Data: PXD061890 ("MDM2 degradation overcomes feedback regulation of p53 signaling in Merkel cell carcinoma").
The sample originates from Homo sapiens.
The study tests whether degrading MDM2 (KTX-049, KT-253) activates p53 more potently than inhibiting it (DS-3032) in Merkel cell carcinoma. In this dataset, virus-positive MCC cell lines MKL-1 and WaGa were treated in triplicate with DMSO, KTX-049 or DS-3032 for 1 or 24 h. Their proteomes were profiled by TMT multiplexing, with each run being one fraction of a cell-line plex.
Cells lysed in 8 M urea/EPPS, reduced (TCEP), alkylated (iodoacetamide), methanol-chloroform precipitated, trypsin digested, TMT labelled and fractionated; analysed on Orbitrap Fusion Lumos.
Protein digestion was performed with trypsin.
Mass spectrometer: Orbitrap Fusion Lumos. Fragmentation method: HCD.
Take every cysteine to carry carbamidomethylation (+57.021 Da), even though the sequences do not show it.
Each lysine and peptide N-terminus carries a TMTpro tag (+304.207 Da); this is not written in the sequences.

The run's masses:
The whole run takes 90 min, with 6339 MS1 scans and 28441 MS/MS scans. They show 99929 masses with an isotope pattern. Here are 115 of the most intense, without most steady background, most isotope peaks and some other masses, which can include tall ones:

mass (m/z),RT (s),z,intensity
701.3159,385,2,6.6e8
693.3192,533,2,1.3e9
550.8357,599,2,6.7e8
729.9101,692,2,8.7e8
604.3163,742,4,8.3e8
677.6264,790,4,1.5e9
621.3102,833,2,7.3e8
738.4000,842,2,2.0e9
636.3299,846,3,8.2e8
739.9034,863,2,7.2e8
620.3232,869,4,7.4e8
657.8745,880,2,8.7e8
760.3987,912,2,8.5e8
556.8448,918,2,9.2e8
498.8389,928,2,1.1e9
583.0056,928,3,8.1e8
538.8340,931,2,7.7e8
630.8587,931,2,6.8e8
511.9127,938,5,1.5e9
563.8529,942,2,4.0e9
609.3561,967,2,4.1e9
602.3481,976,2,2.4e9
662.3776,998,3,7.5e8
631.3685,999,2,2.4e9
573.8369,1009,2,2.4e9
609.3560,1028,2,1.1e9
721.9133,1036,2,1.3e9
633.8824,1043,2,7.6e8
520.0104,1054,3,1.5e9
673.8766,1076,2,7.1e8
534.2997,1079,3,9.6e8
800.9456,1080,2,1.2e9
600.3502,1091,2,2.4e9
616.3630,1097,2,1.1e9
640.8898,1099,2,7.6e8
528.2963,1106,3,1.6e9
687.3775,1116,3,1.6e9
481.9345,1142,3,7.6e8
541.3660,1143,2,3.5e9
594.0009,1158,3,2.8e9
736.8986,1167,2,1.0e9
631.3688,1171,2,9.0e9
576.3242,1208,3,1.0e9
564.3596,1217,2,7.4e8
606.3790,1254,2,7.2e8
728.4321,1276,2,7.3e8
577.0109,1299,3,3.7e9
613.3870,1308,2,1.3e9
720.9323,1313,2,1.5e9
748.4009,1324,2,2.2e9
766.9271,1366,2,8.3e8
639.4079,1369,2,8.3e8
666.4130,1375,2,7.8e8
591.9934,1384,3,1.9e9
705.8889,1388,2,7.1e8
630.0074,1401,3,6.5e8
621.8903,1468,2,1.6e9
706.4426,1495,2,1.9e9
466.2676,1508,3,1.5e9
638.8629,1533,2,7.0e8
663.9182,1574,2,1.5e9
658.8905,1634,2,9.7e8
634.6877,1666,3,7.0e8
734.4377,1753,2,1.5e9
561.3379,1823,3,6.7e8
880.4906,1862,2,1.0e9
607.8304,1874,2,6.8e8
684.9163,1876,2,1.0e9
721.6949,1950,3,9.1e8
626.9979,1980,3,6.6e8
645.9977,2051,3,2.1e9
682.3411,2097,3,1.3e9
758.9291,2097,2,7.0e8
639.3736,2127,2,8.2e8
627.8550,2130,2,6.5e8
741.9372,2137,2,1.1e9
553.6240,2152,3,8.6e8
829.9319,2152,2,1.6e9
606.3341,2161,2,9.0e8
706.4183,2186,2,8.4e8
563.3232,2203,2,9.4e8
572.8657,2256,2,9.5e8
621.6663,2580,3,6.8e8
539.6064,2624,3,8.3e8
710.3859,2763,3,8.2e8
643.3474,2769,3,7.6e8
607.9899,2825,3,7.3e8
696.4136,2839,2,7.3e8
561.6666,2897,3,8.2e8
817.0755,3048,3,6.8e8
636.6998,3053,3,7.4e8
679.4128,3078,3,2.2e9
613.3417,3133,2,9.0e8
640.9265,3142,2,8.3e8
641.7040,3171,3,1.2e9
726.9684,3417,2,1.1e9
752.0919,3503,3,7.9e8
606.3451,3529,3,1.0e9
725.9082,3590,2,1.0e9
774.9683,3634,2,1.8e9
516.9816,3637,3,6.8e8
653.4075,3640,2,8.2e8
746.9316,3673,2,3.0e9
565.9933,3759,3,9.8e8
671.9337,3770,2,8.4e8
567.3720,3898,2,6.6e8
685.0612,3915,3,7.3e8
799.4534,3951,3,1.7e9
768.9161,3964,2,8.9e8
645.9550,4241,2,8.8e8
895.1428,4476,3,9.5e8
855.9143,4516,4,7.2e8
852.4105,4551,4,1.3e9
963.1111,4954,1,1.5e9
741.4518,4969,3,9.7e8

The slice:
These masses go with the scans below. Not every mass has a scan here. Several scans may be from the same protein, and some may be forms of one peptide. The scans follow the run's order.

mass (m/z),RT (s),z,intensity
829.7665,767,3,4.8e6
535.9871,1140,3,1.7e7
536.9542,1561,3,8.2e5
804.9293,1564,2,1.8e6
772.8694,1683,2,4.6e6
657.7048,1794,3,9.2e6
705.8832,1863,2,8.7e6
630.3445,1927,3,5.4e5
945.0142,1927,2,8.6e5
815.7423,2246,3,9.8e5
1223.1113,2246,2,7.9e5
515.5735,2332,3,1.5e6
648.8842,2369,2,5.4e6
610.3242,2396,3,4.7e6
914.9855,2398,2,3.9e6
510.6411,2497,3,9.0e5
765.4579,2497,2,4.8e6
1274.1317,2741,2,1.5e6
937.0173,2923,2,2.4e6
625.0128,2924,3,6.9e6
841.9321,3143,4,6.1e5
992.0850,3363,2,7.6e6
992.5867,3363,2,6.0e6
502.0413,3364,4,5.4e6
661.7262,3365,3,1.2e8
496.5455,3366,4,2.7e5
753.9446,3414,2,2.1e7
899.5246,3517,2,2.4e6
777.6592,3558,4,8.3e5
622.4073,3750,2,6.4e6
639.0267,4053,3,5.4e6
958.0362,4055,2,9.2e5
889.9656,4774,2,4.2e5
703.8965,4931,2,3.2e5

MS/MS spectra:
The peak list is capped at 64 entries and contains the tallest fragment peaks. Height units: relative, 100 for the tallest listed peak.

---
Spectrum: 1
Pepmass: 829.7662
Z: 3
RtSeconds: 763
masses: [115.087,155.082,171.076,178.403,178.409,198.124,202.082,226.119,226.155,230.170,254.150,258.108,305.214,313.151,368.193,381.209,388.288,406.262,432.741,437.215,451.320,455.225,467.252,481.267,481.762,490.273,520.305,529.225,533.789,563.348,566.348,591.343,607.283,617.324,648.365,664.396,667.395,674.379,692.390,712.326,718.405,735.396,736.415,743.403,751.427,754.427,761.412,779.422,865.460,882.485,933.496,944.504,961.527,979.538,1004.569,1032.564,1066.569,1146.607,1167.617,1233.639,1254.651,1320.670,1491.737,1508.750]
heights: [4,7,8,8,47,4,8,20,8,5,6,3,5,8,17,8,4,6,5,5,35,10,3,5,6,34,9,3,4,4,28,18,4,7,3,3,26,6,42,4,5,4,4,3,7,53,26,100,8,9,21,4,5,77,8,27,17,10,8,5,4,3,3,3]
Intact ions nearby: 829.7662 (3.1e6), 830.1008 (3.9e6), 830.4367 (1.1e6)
Peaks accounted for: y1 +K = 451.320, y2 +D = 566.348, y3 +T = 667.395, y4 +S = 754.427, y5 +Q = 882.485, y6 +P = 979.538, y6++ = 490.273, y7 +S = 1066.569, y7++ = 533.789, y8 +T = 1167.617, y9 +S = 1254.651, b1 +T = 406.262, b2 +N = 520.305, b3 +A = 591.343, b4 +T = 692.390, b5 +S = 779.422, b7 +PG = 933.496, b8 +V = 1032.564, b9 +N = 1146.607, b10 +S = 1233.639, b11 +S = 1320.670, b13 +TS = 1508.750, y4-H2O = 736.415, y5-NH3 = 865.460, y5-H2O++ = 432.741, y6-H2O = 961.527, y6-H2O++ = 481.267, y6-NH3++ = 481.762, b4-H2O = 674.379, b5-H2O = 761.412, b13-NH3 = 1491.737, a3 = 563.348, a4 = 664.396, a5 = 751.427, a8 = 1004.569, PG internal = 155.082, PQ-CO internal = 198.124, NS internal = 202.082, PQ internal = 226.119, PGV internal = 254.150, SPQ internal = 313.151, PGVN internal = 368.193, PGVNS internal = 455.225, PQSTD internal = 529.225, whole tag = 305.214
Rank 1: TNATSPGVNSSTSPQSTDK
Confidence in the match: firm
From: SLIT-ROBO Rho GTPase-activating protein 2 (SRGAP2, O75044)

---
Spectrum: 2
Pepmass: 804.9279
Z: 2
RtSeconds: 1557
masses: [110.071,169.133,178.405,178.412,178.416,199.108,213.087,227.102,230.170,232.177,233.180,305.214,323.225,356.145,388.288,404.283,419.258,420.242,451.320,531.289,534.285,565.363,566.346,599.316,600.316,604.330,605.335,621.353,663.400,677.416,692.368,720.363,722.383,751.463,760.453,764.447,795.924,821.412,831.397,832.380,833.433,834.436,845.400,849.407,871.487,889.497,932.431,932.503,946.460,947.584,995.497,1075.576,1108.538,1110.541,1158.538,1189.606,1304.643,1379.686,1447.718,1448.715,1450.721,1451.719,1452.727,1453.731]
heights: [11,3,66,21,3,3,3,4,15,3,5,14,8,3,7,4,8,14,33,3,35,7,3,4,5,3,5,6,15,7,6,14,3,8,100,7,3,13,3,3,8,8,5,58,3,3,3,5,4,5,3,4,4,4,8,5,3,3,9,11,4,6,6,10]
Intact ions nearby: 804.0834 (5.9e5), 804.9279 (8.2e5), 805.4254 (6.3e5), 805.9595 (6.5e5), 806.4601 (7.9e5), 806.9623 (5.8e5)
Peaks accounted for: y1 +K = 451.320, y2 +D = 566.346, y3 +P = 663.400, y4 +P = 760.453, y5 +E = 889.497, y6 +W = 1075.576, b1 +N = 419.258, b2 +D = 534.285, b3 +W = 720.363, b4 +E = 849.407, b5 +P = 946.460, b7 +PD = 1158.538, y5-H2O = 871.487, b4-H2O = 831.397, b4-NH3 = 832.380, a3 = 692.368, a4 = 821.412, p-H2O++ = 795.924, EP-CO internal = 199.108, PD internal = 213.087, EP internal = 227.102, whole tag = 305.214
Rank 1: NDWEPPDK
Confidence in the match: firm
From: Sorbin and SH3 domain-containing protein 1 (SORBS1, Q9BX66)
Likely co-fragmented peptide: VCSASGQNPEEPVSVNK (3+), giving y2 = 565.363, b4 = 722.383, y4 = 751.463, y6 = 947.584, b8 = 1108.538

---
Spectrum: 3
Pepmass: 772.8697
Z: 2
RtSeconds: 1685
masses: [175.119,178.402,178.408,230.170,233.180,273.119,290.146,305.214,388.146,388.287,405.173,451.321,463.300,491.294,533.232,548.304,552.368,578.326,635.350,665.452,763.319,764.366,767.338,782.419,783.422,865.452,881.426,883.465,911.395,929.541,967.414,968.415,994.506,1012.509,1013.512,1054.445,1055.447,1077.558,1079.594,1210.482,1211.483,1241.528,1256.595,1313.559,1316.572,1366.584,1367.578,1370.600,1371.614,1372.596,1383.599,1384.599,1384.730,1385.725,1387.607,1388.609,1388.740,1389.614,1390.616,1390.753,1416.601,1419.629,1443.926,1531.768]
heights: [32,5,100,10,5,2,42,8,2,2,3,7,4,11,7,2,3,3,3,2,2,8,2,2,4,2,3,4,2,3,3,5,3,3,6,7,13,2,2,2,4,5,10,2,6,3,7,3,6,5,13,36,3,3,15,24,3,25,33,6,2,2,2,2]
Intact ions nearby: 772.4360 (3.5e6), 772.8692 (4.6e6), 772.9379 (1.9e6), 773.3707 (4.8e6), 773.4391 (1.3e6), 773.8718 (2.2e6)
Peaks accounted for: y1 +R = 175.119, y2 +D = 290.146, y3 +D = 405.173, y4 +Q = 533.232, y6 +TE = 763.319, y8 +GF = 967.414, y9 +S = 1054.445, b1 +W = 491.294, b2 +S = 578.326, b3 +G = 635.350, b4 +F = 782.419, b5 +T = 883.465, b6 +E = 1012.509, y2-NH3 = 273.119, y3-NH3 = 388.146, b5-H2O = 865.452, b6-H2O = 994.506, a1 = 463.300, whole tag = 305.214
Rank 1: WSGFTEQDDR
Confidence in the match: firm
From: Rho GTPase-activating protein 21 (ARHGAP21, Q5T5U3)

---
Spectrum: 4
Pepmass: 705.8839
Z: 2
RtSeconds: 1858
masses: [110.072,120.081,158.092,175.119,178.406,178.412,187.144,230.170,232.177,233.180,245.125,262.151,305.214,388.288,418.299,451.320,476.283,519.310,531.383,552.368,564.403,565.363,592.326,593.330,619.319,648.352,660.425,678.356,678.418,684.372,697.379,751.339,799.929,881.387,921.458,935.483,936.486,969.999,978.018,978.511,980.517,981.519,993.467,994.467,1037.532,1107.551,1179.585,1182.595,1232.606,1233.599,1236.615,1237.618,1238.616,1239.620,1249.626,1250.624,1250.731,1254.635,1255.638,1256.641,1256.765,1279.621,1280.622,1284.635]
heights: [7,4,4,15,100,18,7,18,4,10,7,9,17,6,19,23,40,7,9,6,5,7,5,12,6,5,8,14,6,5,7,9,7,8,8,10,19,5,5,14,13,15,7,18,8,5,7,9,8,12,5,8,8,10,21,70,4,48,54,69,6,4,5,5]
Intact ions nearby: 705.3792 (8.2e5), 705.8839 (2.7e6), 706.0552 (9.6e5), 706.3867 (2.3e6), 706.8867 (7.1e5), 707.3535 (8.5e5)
Peaks accounted for: y1 +R = 175.119, y2 +S = 262.151, y4 +TL = 476.283, y6 +CD = 751.339, y8 +IE = 993.467, b1 +L = 418.299, b2 +I = 531.383, b3 +E = 660.425, b5 +CD = 935.483, y1-NH3 = 158.092, y2-NH3 = 245.125, whole tag = 305.214
Rank 1: LIECDTLSR
Confidence in the match: firm
From: Rho GTPase-activating protein 21 (ARHGAP21, Q5T5U3)

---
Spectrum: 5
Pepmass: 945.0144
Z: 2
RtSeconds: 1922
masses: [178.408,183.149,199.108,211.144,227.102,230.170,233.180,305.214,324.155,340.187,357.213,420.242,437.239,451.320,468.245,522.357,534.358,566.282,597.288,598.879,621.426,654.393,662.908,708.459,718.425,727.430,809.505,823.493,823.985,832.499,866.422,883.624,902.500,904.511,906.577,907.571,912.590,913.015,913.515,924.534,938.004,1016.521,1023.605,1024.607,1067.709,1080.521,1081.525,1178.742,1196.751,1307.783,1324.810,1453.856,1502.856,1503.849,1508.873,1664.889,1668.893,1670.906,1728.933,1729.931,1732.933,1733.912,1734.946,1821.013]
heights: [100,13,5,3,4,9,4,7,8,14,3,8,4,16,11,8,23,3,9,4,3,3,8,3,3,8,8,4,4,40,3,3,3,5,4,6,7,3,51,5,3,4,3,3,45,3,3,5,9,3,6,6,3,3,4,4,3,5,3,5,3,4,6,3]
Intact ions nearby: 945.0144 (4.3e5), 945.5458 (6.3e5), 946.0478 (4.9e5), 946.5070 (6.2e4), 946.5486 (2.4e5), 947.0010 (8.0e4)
Peaks accounted for: y1 +K = 451.320, y2 +A = 522.357, y3 +V = 621.426, y4 +S = 708.459, y5 +T = 809.505, y6 +D = 924.534, y7 +V = 1023.605, b1 +D = 420.242, b5 = 866.422, b7 +VD = 1080.521, b7-CH4SO = 1016.521, p-CH4SO++ = 913.015, whole tag = 305.214, y7 M+1 = 1024.607, b7 M+1 = 1081.525
Rank 1: DM(ox)EGLVDTSVAK
Confidence in the match: good
From: Tuberin (TSC2, P49815)

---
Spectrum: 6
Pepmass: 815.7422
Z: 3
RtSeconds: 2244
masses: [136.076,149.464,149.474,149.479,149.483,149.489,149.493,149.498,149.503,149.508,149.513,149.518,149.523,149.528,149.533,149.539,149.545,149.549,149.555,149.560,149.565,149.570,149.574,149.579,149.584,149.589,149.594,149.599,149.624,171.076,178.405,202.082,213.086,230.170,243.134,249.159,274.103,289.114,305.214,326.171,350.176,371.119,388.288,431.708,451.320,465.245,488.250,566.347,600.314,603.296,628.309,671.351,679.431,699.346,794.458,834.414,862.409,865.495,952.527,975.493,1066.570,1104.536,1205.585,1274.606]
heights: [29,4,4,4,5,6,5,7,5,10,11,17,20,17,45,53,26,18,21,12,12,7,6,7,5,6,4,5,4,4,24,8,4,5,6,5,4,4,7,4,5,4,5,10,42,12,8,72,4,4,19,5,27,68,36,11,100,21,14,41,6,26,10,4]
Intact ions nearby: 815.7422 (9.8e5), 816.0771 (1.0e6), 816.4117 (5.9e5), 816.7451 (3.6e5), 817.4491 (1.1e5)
Peaks accounted for: y1 +K = 451.320, y2 +D = 566.347, y3 +I = 679.431, y4 +D = 794.458, y5 +A = 865.495, y6 +S = 952.527, y7 +N = 1066.570, y10++ +TSS = 671.351, b1 +C = 465.245, b2 +Y = 628.309, b3 +A = 699.346, b4 +Y = 862.409, b5 +I = 975.493, b6 +E = 1104.536, b7 +T = 1205.585, b8-H2O = 1274.606, a2 = 600.314, a4 = 834.414, SN internal = 202.082, IE internal = 243.134, SAD internal = 274.103, SSN internal = 289.114, Imm-Y = 136.076, whole tag = 305.214
Rank 1: CYAYIETSSNSADIDK
Confidence in the match: firm
From: Zinc finger ZZ-type and EF-hand domain-containing protein 1 (ZZEF1, O43149)

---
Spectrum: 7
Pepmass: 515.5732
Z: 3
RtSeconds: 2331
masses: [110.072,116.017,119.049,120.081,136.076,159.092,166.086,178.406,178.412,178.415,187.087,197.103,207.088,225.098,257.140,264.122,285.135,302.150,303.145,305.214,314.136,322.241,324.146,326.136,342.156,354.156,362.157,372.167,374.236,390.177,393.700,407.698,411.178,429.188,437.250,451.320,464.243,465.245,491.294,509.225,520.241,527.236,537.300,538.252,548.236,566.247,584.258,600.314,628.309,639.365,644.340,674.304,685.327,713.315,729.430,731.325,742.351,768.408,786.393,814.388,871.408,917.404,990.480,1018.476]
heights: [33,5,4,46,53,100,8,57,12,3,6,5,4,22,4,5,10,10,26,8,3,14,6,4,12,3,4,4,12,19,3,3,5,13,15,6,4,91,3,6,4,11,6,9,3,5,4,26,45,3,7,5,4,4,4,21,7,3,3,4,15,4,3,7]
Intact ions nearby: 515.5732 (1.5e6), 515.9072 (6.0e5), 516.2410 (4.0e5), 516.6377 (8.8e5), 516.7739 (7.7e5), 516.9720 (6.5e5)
Peaks accounted for: y1 +F = 166.086, y2 +H = 303.145, y3 +S = 390.177, y4 +H = 527.236, y4++ = 264.122, y5 +F = 674.304, y6 +G = 731.325, y7 +W = 917.404, b1 +C = 465.245, b2 +Y = 628.309, b3 +W = 814.388, b4 +G = 871.408, b5 +F = 1018.476, y2-H2O = 285.135, y3-H2O = 372.167, y4-H2O = 509.225, y6-H2O = 713.315, a1 = 437.250, a2 = 600.314, a3 = 786.393, a5 = 990.480, HS-CO internal = 197.103, HS-H2O internal = 207.088, HS internal = 225.098, GFH internal = 342.156, HSH internal = 362.157, GFHS internal = 429.188, Imm-H = 110.072, Imm-F = 120.081, Imm-Y = 136.076, Imm-W = 159.092, whole tag = 305.214
Rank 1: CYWGFHSHF
Confidence in the match: firm
From: CLIP-associating protein 1 (CLASP1, Q7Z460)

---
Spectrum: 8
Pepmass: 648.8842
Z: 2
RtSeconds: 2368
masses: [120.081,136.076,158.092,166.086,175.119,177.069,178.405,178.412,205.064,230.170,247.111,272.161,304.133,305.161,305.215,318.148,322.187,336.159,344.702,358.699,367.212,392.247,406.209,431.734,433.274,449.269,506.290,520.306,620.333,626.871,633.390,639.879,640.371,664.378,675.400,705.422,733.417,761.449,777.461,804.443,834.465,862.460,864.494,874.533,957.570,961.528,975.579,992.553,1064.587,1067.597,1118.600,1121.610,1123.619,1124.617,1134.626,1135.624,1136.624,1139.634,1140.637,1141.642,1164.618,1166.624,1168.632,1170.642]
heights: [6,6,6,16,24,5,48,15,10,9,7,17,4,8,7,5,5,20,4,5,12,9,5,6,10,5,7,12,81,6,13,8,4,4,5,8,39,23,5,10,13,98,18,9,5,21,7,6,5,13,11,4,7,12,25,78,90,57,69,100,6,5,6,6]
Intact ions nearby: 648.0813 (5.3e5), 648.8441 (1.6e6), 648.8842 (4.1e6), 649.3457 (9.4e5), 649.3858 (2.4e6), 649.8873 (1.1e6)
Peaks accounted for: y1 +R = 175.119, y2 +F = 322.187, y5 +QLT = 664.378, y6 +L = 777.461, y7 +S = 864.494, b1 +Q = 433.274, b2 +S = 520.306, b3 +L = 633.390, b4 +Q = 761.449, b5 +L = 874.533, b6 +T = 975.579, y1-NH3 = 158.092, y2-NH3 = 305.161, y3-NH3 = 406.209, b6-H2O = 957.570, p-H2O++ = 639.879, p-NH3++ = 640.371, Imm-F = 120.081, whole tag = 305.215
Rank 1: QSLQLTFR
Confidence in the match: good
From: Zinc finger ZZ-type and EF-hand domain-containing protein 1 (ZZEF1, O43149)

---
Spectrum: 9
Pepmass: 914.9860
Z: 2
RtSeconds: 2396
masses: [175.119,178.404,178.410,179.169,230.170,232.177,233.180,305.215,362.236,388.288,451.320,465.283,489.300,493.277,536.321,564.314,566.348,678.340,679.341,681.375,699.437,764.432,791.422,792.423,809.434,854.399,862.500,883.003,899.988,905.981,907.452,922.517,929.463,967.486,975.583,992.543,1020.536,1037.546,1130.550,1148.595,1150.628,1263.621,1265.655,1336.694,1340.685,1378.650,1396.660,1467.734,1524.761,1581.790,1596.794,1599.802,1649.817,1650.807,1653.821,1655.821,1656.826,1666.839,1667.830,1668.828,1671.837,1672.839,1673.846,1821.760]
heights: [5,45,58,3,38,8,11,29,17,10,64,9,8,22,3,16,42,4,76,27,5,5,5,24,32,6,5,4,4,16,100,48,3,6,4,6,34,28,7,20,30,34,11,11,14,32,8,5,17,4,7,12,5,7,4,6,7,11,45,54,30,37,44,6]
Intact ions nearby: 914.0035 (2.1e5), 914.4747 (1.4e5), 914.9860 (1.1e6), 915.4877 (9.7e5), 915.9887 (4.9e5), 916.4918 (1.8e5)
Peaks accounted for: y1 +K = 451.320, y2 +D = 566.348, y3 +D = 681.375, y4 +Q = 809.434, y5 +I = 922.517, y6 +D = 1037.546, y7 +I = 1150.628, y8 +D = 1265.655, y9 +A = 1336.694, y10 +M = 1467.734, b1 +G = 362.236, b2 +M = 493.277, b3 +A = 564.314, b4 +D = 679.341, b5 +I = 792.423, b6 +D = 907.452, b7 +I = 1020.536, b8 +Q = 1148.595, b9 +D = 1263.621, b10 +D = 1378.650, y4-H2O = 791.422, a2 = 465.283, a3 = 536.321, a5 = 764.432, a7 = 992.543, p-H2O++ = 905.981, whole tag = 305.215
Rank 1: GMADIDIQDDK
Confidence in the match: firm
From: Rho GTPase-activating protein 21 (ARHGAP21, Q5T5U3)

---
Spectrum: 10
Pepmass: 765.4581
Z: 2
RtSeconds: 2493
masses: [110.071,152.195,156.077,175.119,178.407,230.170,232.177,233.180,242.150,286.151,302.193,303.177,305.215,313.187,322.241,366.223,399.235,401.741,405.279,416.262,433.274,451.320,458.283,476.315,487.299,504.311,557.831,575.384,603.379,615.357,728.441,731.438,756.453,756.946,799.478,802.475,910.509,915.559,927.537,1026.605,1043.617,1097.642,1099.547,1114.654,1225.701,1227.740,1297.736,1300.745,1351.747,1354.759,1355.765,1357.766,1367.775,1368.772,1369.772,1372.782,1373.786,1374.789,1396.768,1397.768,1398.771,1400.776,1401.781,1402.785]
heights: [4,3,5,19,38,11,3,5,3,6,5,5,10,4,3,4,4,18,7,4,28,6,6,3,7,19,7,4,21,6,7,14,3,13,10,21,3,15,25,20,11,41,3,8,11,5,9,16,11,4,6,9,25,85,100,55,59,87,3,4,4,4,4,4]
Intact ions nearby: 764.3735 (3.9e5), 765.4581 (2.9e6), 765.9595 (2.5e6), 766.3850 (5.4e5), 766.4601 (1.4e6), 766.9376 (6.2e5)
Peaks accounted for: y1 +R = 175.119, y2 +Q = 303.177, y3 +L = 416.262, y4 +A = 487.299, y5 +Q = 615.357, y6 +L = 728.441, y7 +A = 799.478, y8 +Q = 927.537, y9 +V = 1026.605, y10 +A = 1097.642, b1 +Q = 433.274, b2 +A = 504.311, b3 +V = 603.379, b4 +Q = 731.438, b5 +A = 802.475, b6 +L = 915.559, b7 +Q = 1043.617, b8 +A = 1114.654, b9 +L = 1227.740, y2-NH3 = 286.151, y3-NH3 = 399.235, y8-NH3 = 910.509, a1 = 405.279, a2 = 476.315, a3 = 575.384, p-H2O++ = 756.453, p-NH3++ = 756.946, QAL internal = 313.187, whole tag = 305.215
Rank 1: QAVQALQALQR
Confidence in the match: firm
From: Polyhomeotic-like protein 1 (PHC1, P78364)

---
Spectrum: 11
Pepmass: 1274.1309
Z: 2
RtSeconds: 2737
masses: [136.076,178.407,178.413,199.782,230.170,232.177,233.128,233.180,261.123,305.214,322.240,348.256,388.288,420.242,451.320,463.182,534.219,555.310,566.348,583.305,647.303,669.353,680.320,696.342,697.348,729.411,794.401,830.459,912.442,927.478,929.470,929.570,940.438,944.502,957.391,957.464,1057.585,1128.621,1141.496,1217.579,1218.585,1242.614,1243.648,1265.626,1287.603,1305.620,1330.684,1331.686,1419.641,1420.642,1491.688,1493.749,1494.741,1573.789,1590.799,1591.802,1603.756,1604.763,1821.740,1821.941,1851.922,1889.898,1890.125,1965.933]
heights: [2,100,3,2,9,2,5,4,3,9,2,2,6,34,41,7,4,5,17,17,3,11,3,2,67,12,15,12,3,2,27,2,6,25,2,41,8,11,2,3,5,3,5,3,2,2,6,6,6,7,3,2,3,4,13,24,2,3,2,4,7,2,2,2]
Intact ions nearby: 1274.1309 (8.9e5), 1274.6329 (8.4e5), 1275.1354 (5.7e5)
Peaks accounted for: y1 +K = 451.320, y2 +D = 566.348, y3 +Y = 729.411, y4 +T = 830.459, y5 +N = 944.502, y6 +I = 1057.585, y7 +A = 1128.621, y8 +D = 1243.648, y9 +S = 1330.684, y10 +Y = 1493.749, y11 +P = 1590.799, b1 +D = 420.242, b2 +Y = 583.305, b3 +N = 697.348, b4 +P = 794.401, b5 +Y = 957.464, b7 +PY = 1217.579, b9 +SD = 1419.641, b11 +AI = 1603.756, y5-NH3 = 927.478, b3-NH3 = 680.320, b5-NH3 = 940.438, a2 = 555.310, a3 = 669.353, a5 = 929.470, p-NH3++ = 1265.626, PY-CO internal = 233.128, PY internal = 261.123, PYSD internal = 463.182, PYSDA internal = 534.219, PYSDAI internal = 647.303, Imm-Y = 136.076, whole tag = 305.214, y9 M+1 = 1331.686, b9 M+1 = 1420.642, y10 M+1 = 1494.741, y11 M+1 = 1591.802, b11 M+1 = 1604.763
Rank 1: DYNPYPYSDAINTYDK
Confidence in the match: firm
From: CLIP-associating protein 1 (CLASP1, Q7Z460)

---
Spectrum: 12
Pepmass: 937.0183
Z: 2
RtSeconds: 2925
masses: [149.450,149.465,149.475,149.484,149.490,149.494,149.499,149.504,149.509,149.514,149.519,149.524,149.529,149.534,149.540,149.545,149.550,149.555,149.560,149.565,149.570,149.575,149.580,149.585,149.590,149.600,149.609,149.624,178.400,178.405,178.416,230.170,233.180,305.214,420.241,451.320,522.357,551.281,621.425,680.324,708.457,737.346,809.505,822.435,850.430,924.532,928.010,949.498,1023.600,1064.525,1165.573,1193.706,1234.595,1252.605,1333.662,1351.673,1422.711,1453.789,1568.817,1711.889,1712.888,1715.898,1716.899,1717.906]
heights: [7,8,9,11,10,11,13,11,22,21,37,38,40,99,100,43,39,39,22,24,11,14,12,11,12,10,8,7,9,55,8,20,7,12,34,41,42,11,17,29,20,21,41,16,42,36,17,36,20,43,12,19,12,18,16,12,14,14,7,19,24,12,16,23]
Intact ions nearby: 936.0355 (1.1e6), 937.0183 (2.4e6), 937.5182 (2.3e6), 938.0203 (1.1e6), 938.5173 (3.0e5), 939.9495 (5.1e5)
Compared with scan 5, this peptide measures about 15.99 Da lighter. The peaks in common include that scan's b1, y1, y2, y3, y4, y5, y6 and y7. Shifted by that mass: scan 5's b5 to 850.430, b7 to 1064.525.
Peaks accounted for: y1 +K = 451.320, y2 +A = 522.357, y3 +V = 621.425, y4 +S = 708.457, y5 +T = 809.505, y6 +D = 924.532, y7 +V = 1023.600, y9 +GL = 1193.706, y11 +ME = 1453.789, b1 +D = 420.241, b2 +M = 551.281, b3 +E = 680.324, b4 +G = 737.346, b5 +L = 850.430, b6 +V = 949.498, b7 +D = 1064.525, b8 +T = 1165.573, b9 +S = 1252.605, b10 +V = 1351.673, b11 +A = 1422.711, b9-H2O = 1234.595, b10-H2O = 1333.662, a5 = 822.435, p-H2O++ = 928.010, whole tag = 305.214
Rank 1: DMEGLVDTSVAK
Confidence in the match: firm
From: Tuberin (TSC2, P49815)

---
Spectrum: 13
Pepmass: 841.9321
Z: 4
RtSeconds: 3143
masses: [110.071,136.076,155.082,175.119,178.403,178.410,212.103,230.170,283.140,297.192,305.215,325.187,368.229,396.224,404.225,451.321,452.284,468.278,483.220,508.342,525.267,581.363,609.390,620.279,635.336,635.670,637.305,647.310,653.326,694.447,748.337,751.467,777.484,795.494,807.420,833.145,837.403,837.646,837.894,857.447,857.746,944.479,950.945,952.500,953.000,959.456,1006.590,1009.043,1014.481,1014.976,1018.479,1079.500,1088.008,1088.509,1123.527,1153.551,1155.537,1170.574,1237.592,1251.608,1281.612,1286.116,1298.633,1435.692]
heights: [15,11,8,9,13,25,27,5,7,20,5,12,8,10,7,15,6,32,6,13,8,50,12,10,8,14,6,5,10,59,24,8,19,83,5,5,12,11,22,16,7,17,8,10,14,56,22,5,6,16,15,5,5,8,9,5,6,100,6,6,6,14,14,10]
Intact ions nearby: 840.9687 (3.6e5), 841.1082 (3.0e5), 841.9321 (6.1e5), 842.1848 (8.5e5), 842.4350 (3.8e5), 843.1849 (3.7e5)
Peaks accounted for: y1 +R = 175.119, y3 +TQ = 404.225, y5 +NE = 647.310, y7 +PL = 857.447, y8 +S = 944.479, y10 +PE = 1170.574, y11 +Q = 1298.633, y12 +H = 1435.692, y17++ = 959.456, y19++ +EQ = 1088.008, y20++ +A = 1123.527, b1 +Y = 468.278, b2 +I = 581.363, b3 +L = 694.447, b4 +T = 795.494, b7 +PGG = 1006.590, y10-NH3 = 1153.551, y11-NH3 = 1281.612, y17-NH3++ = 950.945, y18-H2O++ = 1014.481, y18-NH3++ = 1014.976, y19-NH3++ = 1079.500, b4-H2O = 777.484, PG internal = 155.082, PGG internal = 212.103, QPG internal = 283.140, PLN internal = 325.187, PGGLA internal = 396.224, PGQAE internal = 483.220, PGGLAE internal = 525.267, PGQAEH internal = 620.279, Imm-H = 110.071, Imm-Y = 136.076, whole tag = 305.215, y19++ M+1 = 1088.509
Rank 1: YILTPGGLAEQPGQAEHQPESPLNETQR
Confidence in the match: firm
From: Tyrosine-protein kinase receptor TYRO3 (TYRO3, Q06418)

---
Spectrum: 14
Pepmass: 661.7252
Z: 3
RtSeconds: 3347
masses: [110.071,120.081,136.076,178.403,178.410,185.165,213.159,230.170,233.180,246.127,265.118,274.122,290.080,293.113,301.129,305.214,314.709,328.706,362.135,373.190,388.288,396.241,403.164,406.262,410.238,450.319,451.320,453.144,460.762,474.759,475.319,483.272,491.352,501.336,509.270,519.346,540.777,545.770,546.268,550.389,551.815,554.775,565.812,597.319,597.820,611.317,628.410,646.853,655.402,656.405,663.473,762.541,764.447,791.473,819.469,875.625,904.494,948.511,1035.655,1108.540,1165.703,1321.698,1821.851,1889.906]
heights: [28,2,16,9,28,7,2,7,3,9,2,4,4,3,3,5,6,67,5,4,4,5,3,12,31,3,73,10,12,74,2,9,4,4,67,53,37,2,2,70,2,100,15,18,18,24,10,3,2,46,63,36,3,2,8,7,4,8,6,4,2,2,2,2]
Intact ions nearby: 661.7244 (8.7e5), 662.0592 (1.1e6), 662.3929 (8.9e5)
Peaks accounted for: y1 +K = 451.320, y2 +V = 550.389, y3 +L = 663.473, y4 +V = 762.541, y5 +I = 875.625, y6 +C = 1035.655, b1 +T = 406.262, b2 +L = 519.346, b3 +H = 656.405, b3++ = 328.706, b4 +Y = 819.469, b4++ = 410.238, b5 +E = 948.511, b5++ = 474.759, b6 +C = 1108.540, b6++ = 554.775, b7++ +I = 611.317, b2-H2O = 501.336, b6-H2O++ = 545.770, a2 = 491.352, a3 = 628.410, a4 = 791.473, IV-CO internal = 185.165, IV internal = 213.159, CI-CO internal = 246.127, YE-CO internal = 265.118, CI internal = 274.122, EC internal = 290.080, YE internal = 293.113, HY internal = 301.129, CIV internal = 373.190, ECI internal = 403.164, YEC internal = 453.144, Imm-H = 110.071, Imm-Y = 136.076, whole tag = 305.214, b6-H2O++ M+1 = 546.268
Rank 1: TLHYECIVLVK
Confidence in the match: firm
From: ADP-sugar pyrophosphatase (NUDT5, Q9UKK9)

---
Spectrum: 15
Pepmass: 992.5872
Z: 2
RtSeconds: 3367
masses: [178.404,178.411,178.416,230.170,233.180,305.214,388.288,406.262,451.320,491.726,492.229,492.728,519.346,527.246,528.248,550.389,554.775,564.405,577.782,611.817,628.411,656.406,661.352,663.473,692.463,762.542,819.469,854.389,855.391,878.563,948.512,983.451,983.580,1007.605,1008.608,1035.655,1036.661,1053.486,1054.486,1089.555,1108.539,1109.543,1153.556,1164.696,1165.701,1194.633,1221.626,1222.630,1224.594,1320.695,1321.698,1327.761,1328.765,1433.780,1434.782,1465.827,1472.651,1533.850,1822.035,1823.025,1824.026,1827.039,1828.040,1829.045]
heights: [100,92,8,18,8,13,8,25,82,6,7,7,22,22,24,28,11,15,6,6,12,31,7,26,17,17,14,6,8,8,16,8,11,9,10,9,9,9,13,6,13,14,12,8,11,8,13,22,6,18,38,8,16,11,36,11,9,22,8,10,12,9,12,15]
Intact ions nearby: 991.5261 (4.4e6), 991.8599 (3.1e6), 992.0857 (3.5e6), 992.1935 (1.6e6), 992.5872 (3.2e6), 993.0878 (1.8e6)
Peaks accounted for: y1 +K = 451.320, y2 +V = 550.389, y3 +L = 663.473, y4 +V = 762.542, y6 +CI = 1035.655, y7 +E = 1164.696, y8 +Y = 1327.761, b1 +T = 406.262, b2 +L = 519.346, b3 +H = 656.406, b4 +Y = 819.469, b5 +E = 948.512, b6 +C = 1108.539, b6++ = 554.775, b7 +I = 1221.626, b8 +V = 1320.695, b9 +L = 1433.780, a3 = 628.411, whole tag = 305.214, y6 M+1 = 1036.661, b6 M+1 = 1109.543, y7 M+1 = 1165.701, b7 M+1 = 1222.630, b8 M+1 = 1321.698, y8 M+1 = 1328.765, b9 M+1 = 1434.782
Rank 1: TLHYECIVLVK isolated at M+1
Confidence in the match: firm
From: ADP-sugar pyrophosphatase (NUDT5, Q9UKK9)

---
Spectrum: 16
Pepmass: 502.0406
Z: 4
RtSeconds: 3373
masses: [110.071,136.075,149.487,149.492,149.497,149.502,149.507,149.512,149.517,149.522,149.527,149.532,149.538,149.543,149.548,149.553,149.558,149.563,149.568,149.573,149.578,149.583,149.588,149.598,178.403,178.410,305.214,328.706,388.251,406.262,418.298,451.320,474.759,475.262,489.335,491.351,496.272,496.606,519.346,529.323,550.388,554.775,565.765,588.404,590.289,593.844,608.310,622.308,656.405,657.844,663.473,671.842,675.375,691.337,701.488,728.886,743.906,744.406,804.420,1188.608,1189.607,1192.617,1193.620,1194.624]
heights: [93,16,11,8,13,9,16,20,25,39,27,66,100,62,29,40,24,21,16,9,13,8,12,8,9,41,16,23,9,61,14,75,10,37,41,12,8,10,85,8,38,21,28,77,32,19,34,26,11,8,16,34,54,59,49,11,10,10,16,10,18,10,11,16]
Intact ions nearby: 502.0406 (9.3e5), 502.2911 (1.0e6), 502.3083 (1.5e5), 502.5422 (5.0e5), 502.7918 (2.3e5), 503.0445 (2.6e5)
Peaks accounted for: -
Rank 1: none found

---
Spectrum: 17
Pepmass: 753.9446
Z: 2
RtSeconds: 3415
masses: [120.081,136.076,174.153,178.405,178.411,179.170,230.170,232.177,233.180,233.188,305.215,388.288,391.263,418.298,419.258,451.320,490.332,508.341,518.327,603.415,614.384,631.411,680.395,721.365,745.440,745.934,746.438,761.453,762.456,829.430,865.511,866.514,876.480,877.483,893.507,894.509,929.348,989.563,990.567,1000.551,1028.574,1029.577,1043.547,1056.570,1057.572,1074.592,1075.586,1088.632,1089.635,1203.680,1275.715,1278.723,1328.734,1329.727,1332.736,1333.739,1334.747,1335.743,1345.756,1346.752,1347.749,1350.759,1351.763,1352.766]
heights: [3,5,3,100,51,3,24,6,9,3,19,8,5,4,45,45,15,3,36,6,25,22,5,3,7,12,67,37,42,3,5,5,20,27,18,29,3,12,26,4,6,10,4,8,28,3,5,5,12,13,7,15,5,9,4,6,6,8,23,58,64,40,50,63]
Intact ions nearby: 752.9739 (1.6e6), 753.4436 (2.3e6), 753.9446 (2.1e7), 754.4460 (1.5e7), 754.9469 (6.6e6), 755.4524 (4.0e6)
Peaks accounted for: y1 +K = 451.320, y2 +Y = 614.384, y3 +F = 761.453, y4 +D = 876.480, y5 +L = 989.563, y6 +V = 1088.632, b1 +N = 419.258, b2 +V = 518.327, b3 +L = 631.411, b4 +D = 746.438, b5 +F = 893.507, b6 +Y = 1056.570, a1 = 391.263, a2 = 490.332, a3 = 603.415, a5 = 865.511, a6 = 1028.574, Imm-F = 120.081, Imm-Y = 136.076, whole tag = 305.215, a5 M+1 = 866.514
Rank 1: NVLDFYK
Confidence in the match: firm
From: Nonsense-mediated mRNA decay factor SMG5 (SMG5, Q9UPR3)

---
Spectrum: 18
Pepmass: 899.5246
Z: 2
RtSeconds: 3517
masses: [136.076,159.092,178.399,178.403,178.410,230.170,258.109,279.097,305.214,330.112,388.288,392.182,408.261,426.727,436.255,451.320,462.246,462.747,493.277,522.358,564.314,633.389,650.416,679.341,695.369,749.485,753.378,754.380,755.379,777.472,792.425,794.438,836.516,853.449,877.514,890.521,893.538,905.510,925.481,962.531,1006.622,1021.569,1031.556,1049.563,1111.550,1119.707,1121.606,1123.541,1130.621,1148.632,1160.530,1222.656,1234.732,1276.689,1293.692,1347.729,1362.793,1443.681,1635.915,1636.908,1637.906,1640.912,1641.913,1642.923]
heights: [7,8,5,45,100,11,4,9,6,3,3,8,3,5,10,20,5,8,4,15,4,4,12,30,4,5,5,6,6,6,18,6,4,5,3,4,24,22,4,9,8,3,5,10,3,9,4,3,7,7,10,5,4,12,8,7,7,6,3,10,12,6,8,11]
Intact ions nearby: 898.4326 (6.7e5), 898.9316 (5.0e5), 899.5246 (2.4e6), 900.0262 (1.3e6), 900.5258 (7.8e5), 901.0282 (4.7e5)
Peaks accounted for: y1 +K = 451.320, y2 +A = 522.358, y3 +Q = 650.416, y4 +V = 749.485, y5 +S = 836.516, y6 +G = 893.538, y7 +L = 1006.622, y8 +L = 1119.707, y9 +D = 1234.732, y11 +GA = 1362.793, b1 +M = 436.255, b2 +G = 493.277, b3 +A = 564.314, b4 +D = 679.341, b5 +L = 792.425, b6 +L = 905.510, b7 +G = 962.531, b8 +S = 1049.563, b9 +V = 1148.632, b10 +Q = 1276.689, b11 +A = 1347.729, y3-NH3 = 633.389, b8-H2O = 1031.556, b9-H2O = 1130.621, a1 = 408.261, a6 = 877.514, a8 = 1021.569, p-H2O++ = 890.521, whole tag = 305.214
Rank 1: MGADLLGSVQAK
Confidence in the match: firm
From: CLIP-associating protein 1 (CLASP1, Q7Z460) (or a close relative)

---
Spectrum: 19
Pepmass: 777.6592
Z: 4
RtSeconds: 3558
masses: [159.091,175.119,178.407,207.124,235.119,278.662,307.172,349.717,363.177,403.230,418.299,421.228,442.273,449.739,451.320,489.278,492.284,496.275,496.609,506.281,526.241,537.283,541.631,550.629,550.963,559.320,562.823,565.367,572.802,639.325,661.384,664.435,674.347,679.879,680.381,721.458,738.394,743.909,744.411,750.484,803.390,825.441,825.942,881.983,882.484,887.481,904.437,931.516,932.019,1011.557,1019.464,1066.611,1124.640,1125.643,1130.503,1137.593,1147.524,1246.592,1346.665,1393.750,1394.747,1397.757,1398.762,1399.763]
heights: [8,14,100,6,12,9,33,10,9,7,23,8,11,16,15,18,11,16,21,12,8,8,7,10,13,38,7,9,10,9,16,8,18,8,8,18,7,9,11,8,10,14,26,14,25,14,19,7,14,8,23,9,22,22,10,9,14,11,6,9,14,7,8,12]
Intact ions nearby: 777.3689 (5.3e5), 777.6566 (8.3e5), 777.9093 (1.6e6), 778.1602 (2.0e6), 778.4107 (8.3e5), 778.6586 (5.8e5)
Peaks accounted for: y1 +R = 175.119, y3 +VE = 403.230, y5 +GV = 559.320, y6 +D = 674.347, y7 +E = 803.390, y8 +T = 904.437, y9 +D = 1019.464, y10 +Q = 1147.524, y11 +V = 1246.592, b1 +H = 442.273, b2++ +N = 278.662, b3++ +G = 307.172, b5++ +ID = 421.228, b6++ +G = 449.739, b7 +L = 1011.557, b7++ = 506.281, b8 +I = 1124.640, b8++ = 562.823, b10++ +PH = 679.879, b11++ +Q = 743.909, b11+++ = 496.275, b12++ +Y = 825.441, b12+++ = 550.629, b13++ +I = 881.983, b14++ +V = 931.516, y10-NH3 = 1130.503, PH-CO internal = 207.124, PH internal = 235.119, PHQ internal = 363.177, PHQY internal = 526.241, PHQYI internal = 639.325, PHQYIV internal = 738.394, b11+++ M+1 = 496.609, b12+++ M+1 = 550.963, b10++ M+1 = 680.381, b11++ M+1 = 744.411, b12++ M+1 = 825.942, b13++ M+1 = 882.484, b14++ M+1 = 932.019, b8 M+1 = 1125.643
Rank 1: HNGIDGLIPHQYIVVQDTEDGVVER
Confidence in the match: firm
From: SLIT-ROBO Rho GTPase-activating protein 2 (SRGAP2, O75044)

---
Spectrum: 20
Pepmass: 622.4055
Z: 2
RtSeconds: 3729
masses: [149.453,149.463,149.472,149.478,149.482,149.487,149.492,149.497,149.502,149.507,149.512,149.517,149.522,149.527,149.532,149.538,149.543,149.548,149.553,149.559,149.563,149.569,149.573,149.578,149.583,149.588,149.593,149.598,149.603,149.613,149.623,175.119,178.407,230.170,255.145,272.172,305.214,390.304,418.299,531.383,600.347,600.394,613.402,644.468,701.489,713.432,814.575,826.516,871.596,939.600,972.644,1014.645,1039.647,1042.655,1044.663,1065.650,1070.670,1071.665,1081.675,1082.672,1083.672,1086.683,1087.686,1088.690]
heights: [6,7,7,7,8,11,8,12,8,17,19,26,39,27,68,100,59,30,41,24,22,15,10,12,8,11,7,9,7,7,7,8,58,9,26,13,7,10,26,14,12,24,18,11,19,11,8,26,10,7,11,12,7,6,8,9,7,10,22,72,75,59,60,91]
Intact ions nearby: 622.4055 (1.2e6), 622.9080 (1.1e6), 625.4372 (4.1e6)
Peaks accounted for: y1 +R = 175.119, y2 +P = 272.172, y6 = 600.347, y7 +L = 713.432, y8 +L = 826.516, b1 +I = 418.299, b2 +L = 531.383, b3 +L = 644.468, b4 +G = 701.489, b5 +L = 814.575, b6 +G = 871.596, b7 +T = 972.644, y2-NH3 = 255.145, a1 = 390.304, p-H2O++ = 613.402, whole tag = 305.214
Rank 1: ILLGLGTPR
Confidence in the match: firm
From: Tuberin (TSC2, P49815)

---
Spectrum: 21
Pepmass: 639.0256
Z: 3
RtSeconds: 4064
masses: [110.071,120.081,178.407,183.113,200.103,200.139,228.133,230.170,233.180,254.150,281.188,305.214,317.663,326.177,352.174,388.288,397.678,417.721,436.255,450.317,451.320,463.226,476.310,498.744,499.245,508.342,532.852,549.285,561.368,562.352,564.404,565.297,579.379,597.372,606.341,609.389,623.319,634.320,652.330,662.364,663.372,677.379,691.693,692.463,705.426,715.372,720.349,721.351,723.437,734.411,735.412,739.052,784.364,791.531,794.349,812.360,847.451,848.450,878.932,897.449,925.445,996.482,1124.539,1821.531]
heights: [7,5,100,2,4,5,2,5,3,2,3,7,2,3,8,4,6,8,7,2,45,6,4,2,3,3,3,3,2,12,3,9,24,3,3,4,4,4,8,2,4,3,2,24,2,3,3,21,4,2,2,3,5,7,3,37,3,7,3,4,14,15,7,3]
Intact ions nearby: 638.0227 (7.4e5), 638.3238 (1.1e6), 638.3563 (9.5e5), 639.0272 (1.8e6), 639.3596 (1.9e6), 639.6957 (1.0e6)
Peaks accounted for: y1 +K = 451.320, y2 +Q = 579.379, y3 +L = 692.463, y4 +V = 791.531, b1 +M = 436.255, b2 +E = 565.297, b3 +S = 652.330, b4 +C = 812.360, b5 +L = 925.445, b6 +A = 996.482, b7 +Q = 1124.539, y2-H2O = 561.368, y2-NH3 = 562.352, b3-H2O = 634.320, b4-H2O = 794.349, a4 = 784.364, a5 = 897.449, AQ internal = 200.103, QV-CO internal = 200.139, QV internal = 228.133, whole tag = 305.214
Rank 1: MESCLAQVLQK
Confidence in the match: firm
From: CLIP-associating protein 1 (CLASP1, Q7Z460)

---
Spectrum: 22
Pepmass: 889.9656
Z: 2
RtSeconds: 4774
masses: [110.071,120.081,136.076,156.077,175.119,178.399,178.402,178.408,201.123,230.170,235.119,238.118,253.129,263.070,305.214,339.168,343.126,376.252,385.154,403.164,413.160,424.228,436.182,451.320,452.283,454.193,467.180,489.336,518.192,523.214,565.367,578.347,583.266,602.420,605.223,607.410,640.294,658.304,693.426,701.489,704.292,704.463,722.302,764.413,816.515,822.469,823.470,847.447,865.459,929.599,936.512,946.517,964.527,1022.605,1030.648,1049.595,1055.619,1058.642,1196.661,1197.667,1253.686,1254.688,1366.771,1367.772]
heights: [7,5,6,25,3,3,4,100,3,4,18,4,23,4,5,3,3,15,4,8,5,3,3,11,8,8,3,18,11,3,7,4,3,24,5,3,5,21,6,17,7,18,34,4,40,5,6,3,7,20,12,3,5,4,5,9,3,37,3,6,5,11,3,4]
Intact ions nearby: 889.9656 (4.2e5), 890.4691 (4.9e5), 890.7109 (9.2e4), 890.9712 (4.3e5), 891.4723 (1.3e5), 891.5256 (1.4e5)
Peaks accounted for: -
Rank 1: not identified

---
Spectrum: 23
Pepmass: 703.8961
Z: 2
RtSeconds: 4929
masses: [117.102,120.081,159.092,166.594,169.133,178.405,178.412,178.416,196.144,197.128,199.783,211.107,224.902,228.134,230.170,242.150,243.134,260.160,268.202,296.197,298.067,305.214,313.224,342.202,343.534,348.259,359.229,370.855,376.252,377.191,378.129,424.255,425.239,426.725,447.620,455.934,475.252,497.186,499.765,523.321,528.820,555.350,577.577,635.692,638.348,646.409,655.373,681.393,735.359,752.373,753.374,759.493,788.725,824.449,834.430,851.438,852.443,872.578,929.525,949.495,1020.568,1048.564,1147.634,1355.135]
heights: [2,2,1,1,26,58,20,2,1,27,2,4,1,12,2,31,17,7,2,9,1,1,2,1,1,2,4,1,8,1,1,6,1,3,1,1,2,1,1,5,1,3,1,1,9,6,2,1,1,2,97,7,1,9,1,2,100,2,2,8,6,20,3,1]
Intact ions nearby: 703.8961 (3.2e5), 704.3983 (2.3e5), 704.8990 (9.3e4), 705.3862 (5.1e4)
Peaks accounted for: y2 +QI = 260.160, y3 +V = 359.229, y5 +PV = 555.350, b1 +A = 376.252, b2 +F = 523.321, b3 +D = 638.348, b4 +D = 753.374, b5 +V = 852.443, b6 +P = 949.495, b7 +V = 1048.564, b8 +V = 1147.634, y2-H2O = 242.150, y2-NH3 = 243.134, y3-NH3 = 342.202, b4-H2O = 735.359, b5-H2O = 834.430, a1 = 348.259, a5 = 824.449, a7 = 1020.568, VP-CO internal = 169.133, VP internal = 197.128, VQ internal = 228.134, VPV internal = 296.197, FDD internal = 378.129, PVVQ internal = 424.255, Imm-F = 120.081, whole tag = 305.214
Rank 1: AFDDVPVVQI
Confidence in the match: firm
From: CLIP-associating protein 1 (CLASP1, Q7Z460)

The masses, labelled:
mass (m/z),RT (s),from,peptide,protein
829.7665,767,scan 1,TNATSPGVNSSTSPQSTDK,SRGAP2
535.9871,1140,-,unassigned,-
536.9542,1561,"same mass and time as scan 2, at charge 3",NDWEPPDK,SORBS1
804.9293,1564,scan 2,NDWEPPDK,SORBS1
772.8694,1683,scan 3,WSGFTEQDDR,ARHGAP21
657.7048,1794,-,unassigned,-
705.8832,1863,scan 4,LIECDTLSR,ARHGAP21
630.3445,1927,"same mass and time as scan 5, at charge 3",DM(ox)EGLVDTSVAK,TSC2
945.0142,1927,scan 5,DM(ox)EGLVDTSVAK,TSC2
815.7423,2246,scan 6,CYAYIETSSNSADIDK,ZZEF1
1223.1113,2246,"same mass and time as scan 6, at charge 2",CYAYIETSSNSADIDK,ZZEF1
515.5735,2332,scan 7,CYWGFHSHF,CLASP1
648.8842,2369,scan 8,QSLQLTFR,ZZEF1
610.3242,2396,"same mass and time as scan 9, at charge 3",GMADIDIQDDK,ARHGAP21
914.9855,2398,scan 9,GMADIDIQDDK,ARHGAP21
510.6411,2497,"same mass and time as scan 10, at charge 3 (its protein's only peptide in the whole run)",QAVQALQALQR,PHC1 (rests on one peptide)
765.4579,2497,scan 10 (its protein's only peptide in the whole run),QAVQALQALQR,PHC1 (rests on one peptide)
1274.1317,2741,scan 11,DYNPYPYSDAINTYDK,CLASP1
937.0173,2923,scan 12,DMEGLVDTSVAK,TSC2
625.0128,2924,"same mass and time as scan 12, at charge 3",DMEGLVDTSVAK,TSC2
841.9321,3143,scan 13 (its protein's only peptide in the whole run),YILTPGGLAEQPGQAEHQPESPLNETQR,TYRO3 (rests on one peptide)
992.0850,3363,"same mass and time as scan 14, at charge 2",TLHYECIVLVK,NUDT5
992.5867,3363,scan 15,TLHYECIVLVK isolated at M+1,NUDT5
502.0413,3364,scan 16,unassigned,-
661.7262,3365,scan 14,TLHYECIVLVK,NUDT5
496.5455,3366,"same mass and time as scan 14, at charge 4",TLHYECIVLVK,NUDT5
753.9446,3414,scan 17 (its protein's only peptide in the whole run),NVLDFYK,SMG5 (rests on one peptide)
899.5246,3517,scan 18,MGADLLGSVQAK,CLASP1 (or a close relative)
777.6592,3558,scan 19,HNGIDGLIPHQYIVVQDTEDGVVER,SRGAP2
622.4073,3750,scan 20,ILLGLGTPR,TSC2
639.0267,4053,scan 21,MESCLAQVLQK,CLASP1
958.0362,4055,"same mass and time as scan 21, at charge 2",MESCLAQVLQK,CLASP1
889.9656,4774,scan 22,unassigned,-
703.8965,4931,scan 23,AFDDVPVVQI,CLASP1

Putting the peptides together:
- Scans 1 and 19: 2 peptides of SLIT-ROBO Rho GTPase-activating protein 2 (SRGAP2, O75044). These scans cover residues 770-794 and 1049-1067 of its 1071 residues.
- Scans 3, 4 and 9: 3 peptides of Rho GTPase-activating protein 21 (ARHGAP21, Q5T5U3). These scans cover residues 528-537, 1202-1212 and 1697-1705 of its 1958 residues.
- Scans 5, 12 and 20: 2 peptides of Tuberin (TSC2, P49815). These scans cover residues 17-25 and 1690-1701 of its 1807 residues.
- Scans 6 and 8: 2 peptides of Zinc finger ZZ-type and EF-hand domain-containing protein 1 (ZZEF1, O43149). These scans cover residues 252-267 and 891-898 of its 2961 residues.
- Scans 7, 11, 18, 21 and 23: 5 peptides of CLIP-associating protein 1 (CLASP1, Q7Z460). These scans cover residues 5-15, 305-314, 509-517, 947-958 and 1263-1278 of its 1538 residues. 1 of the peptides could also come from a close relative.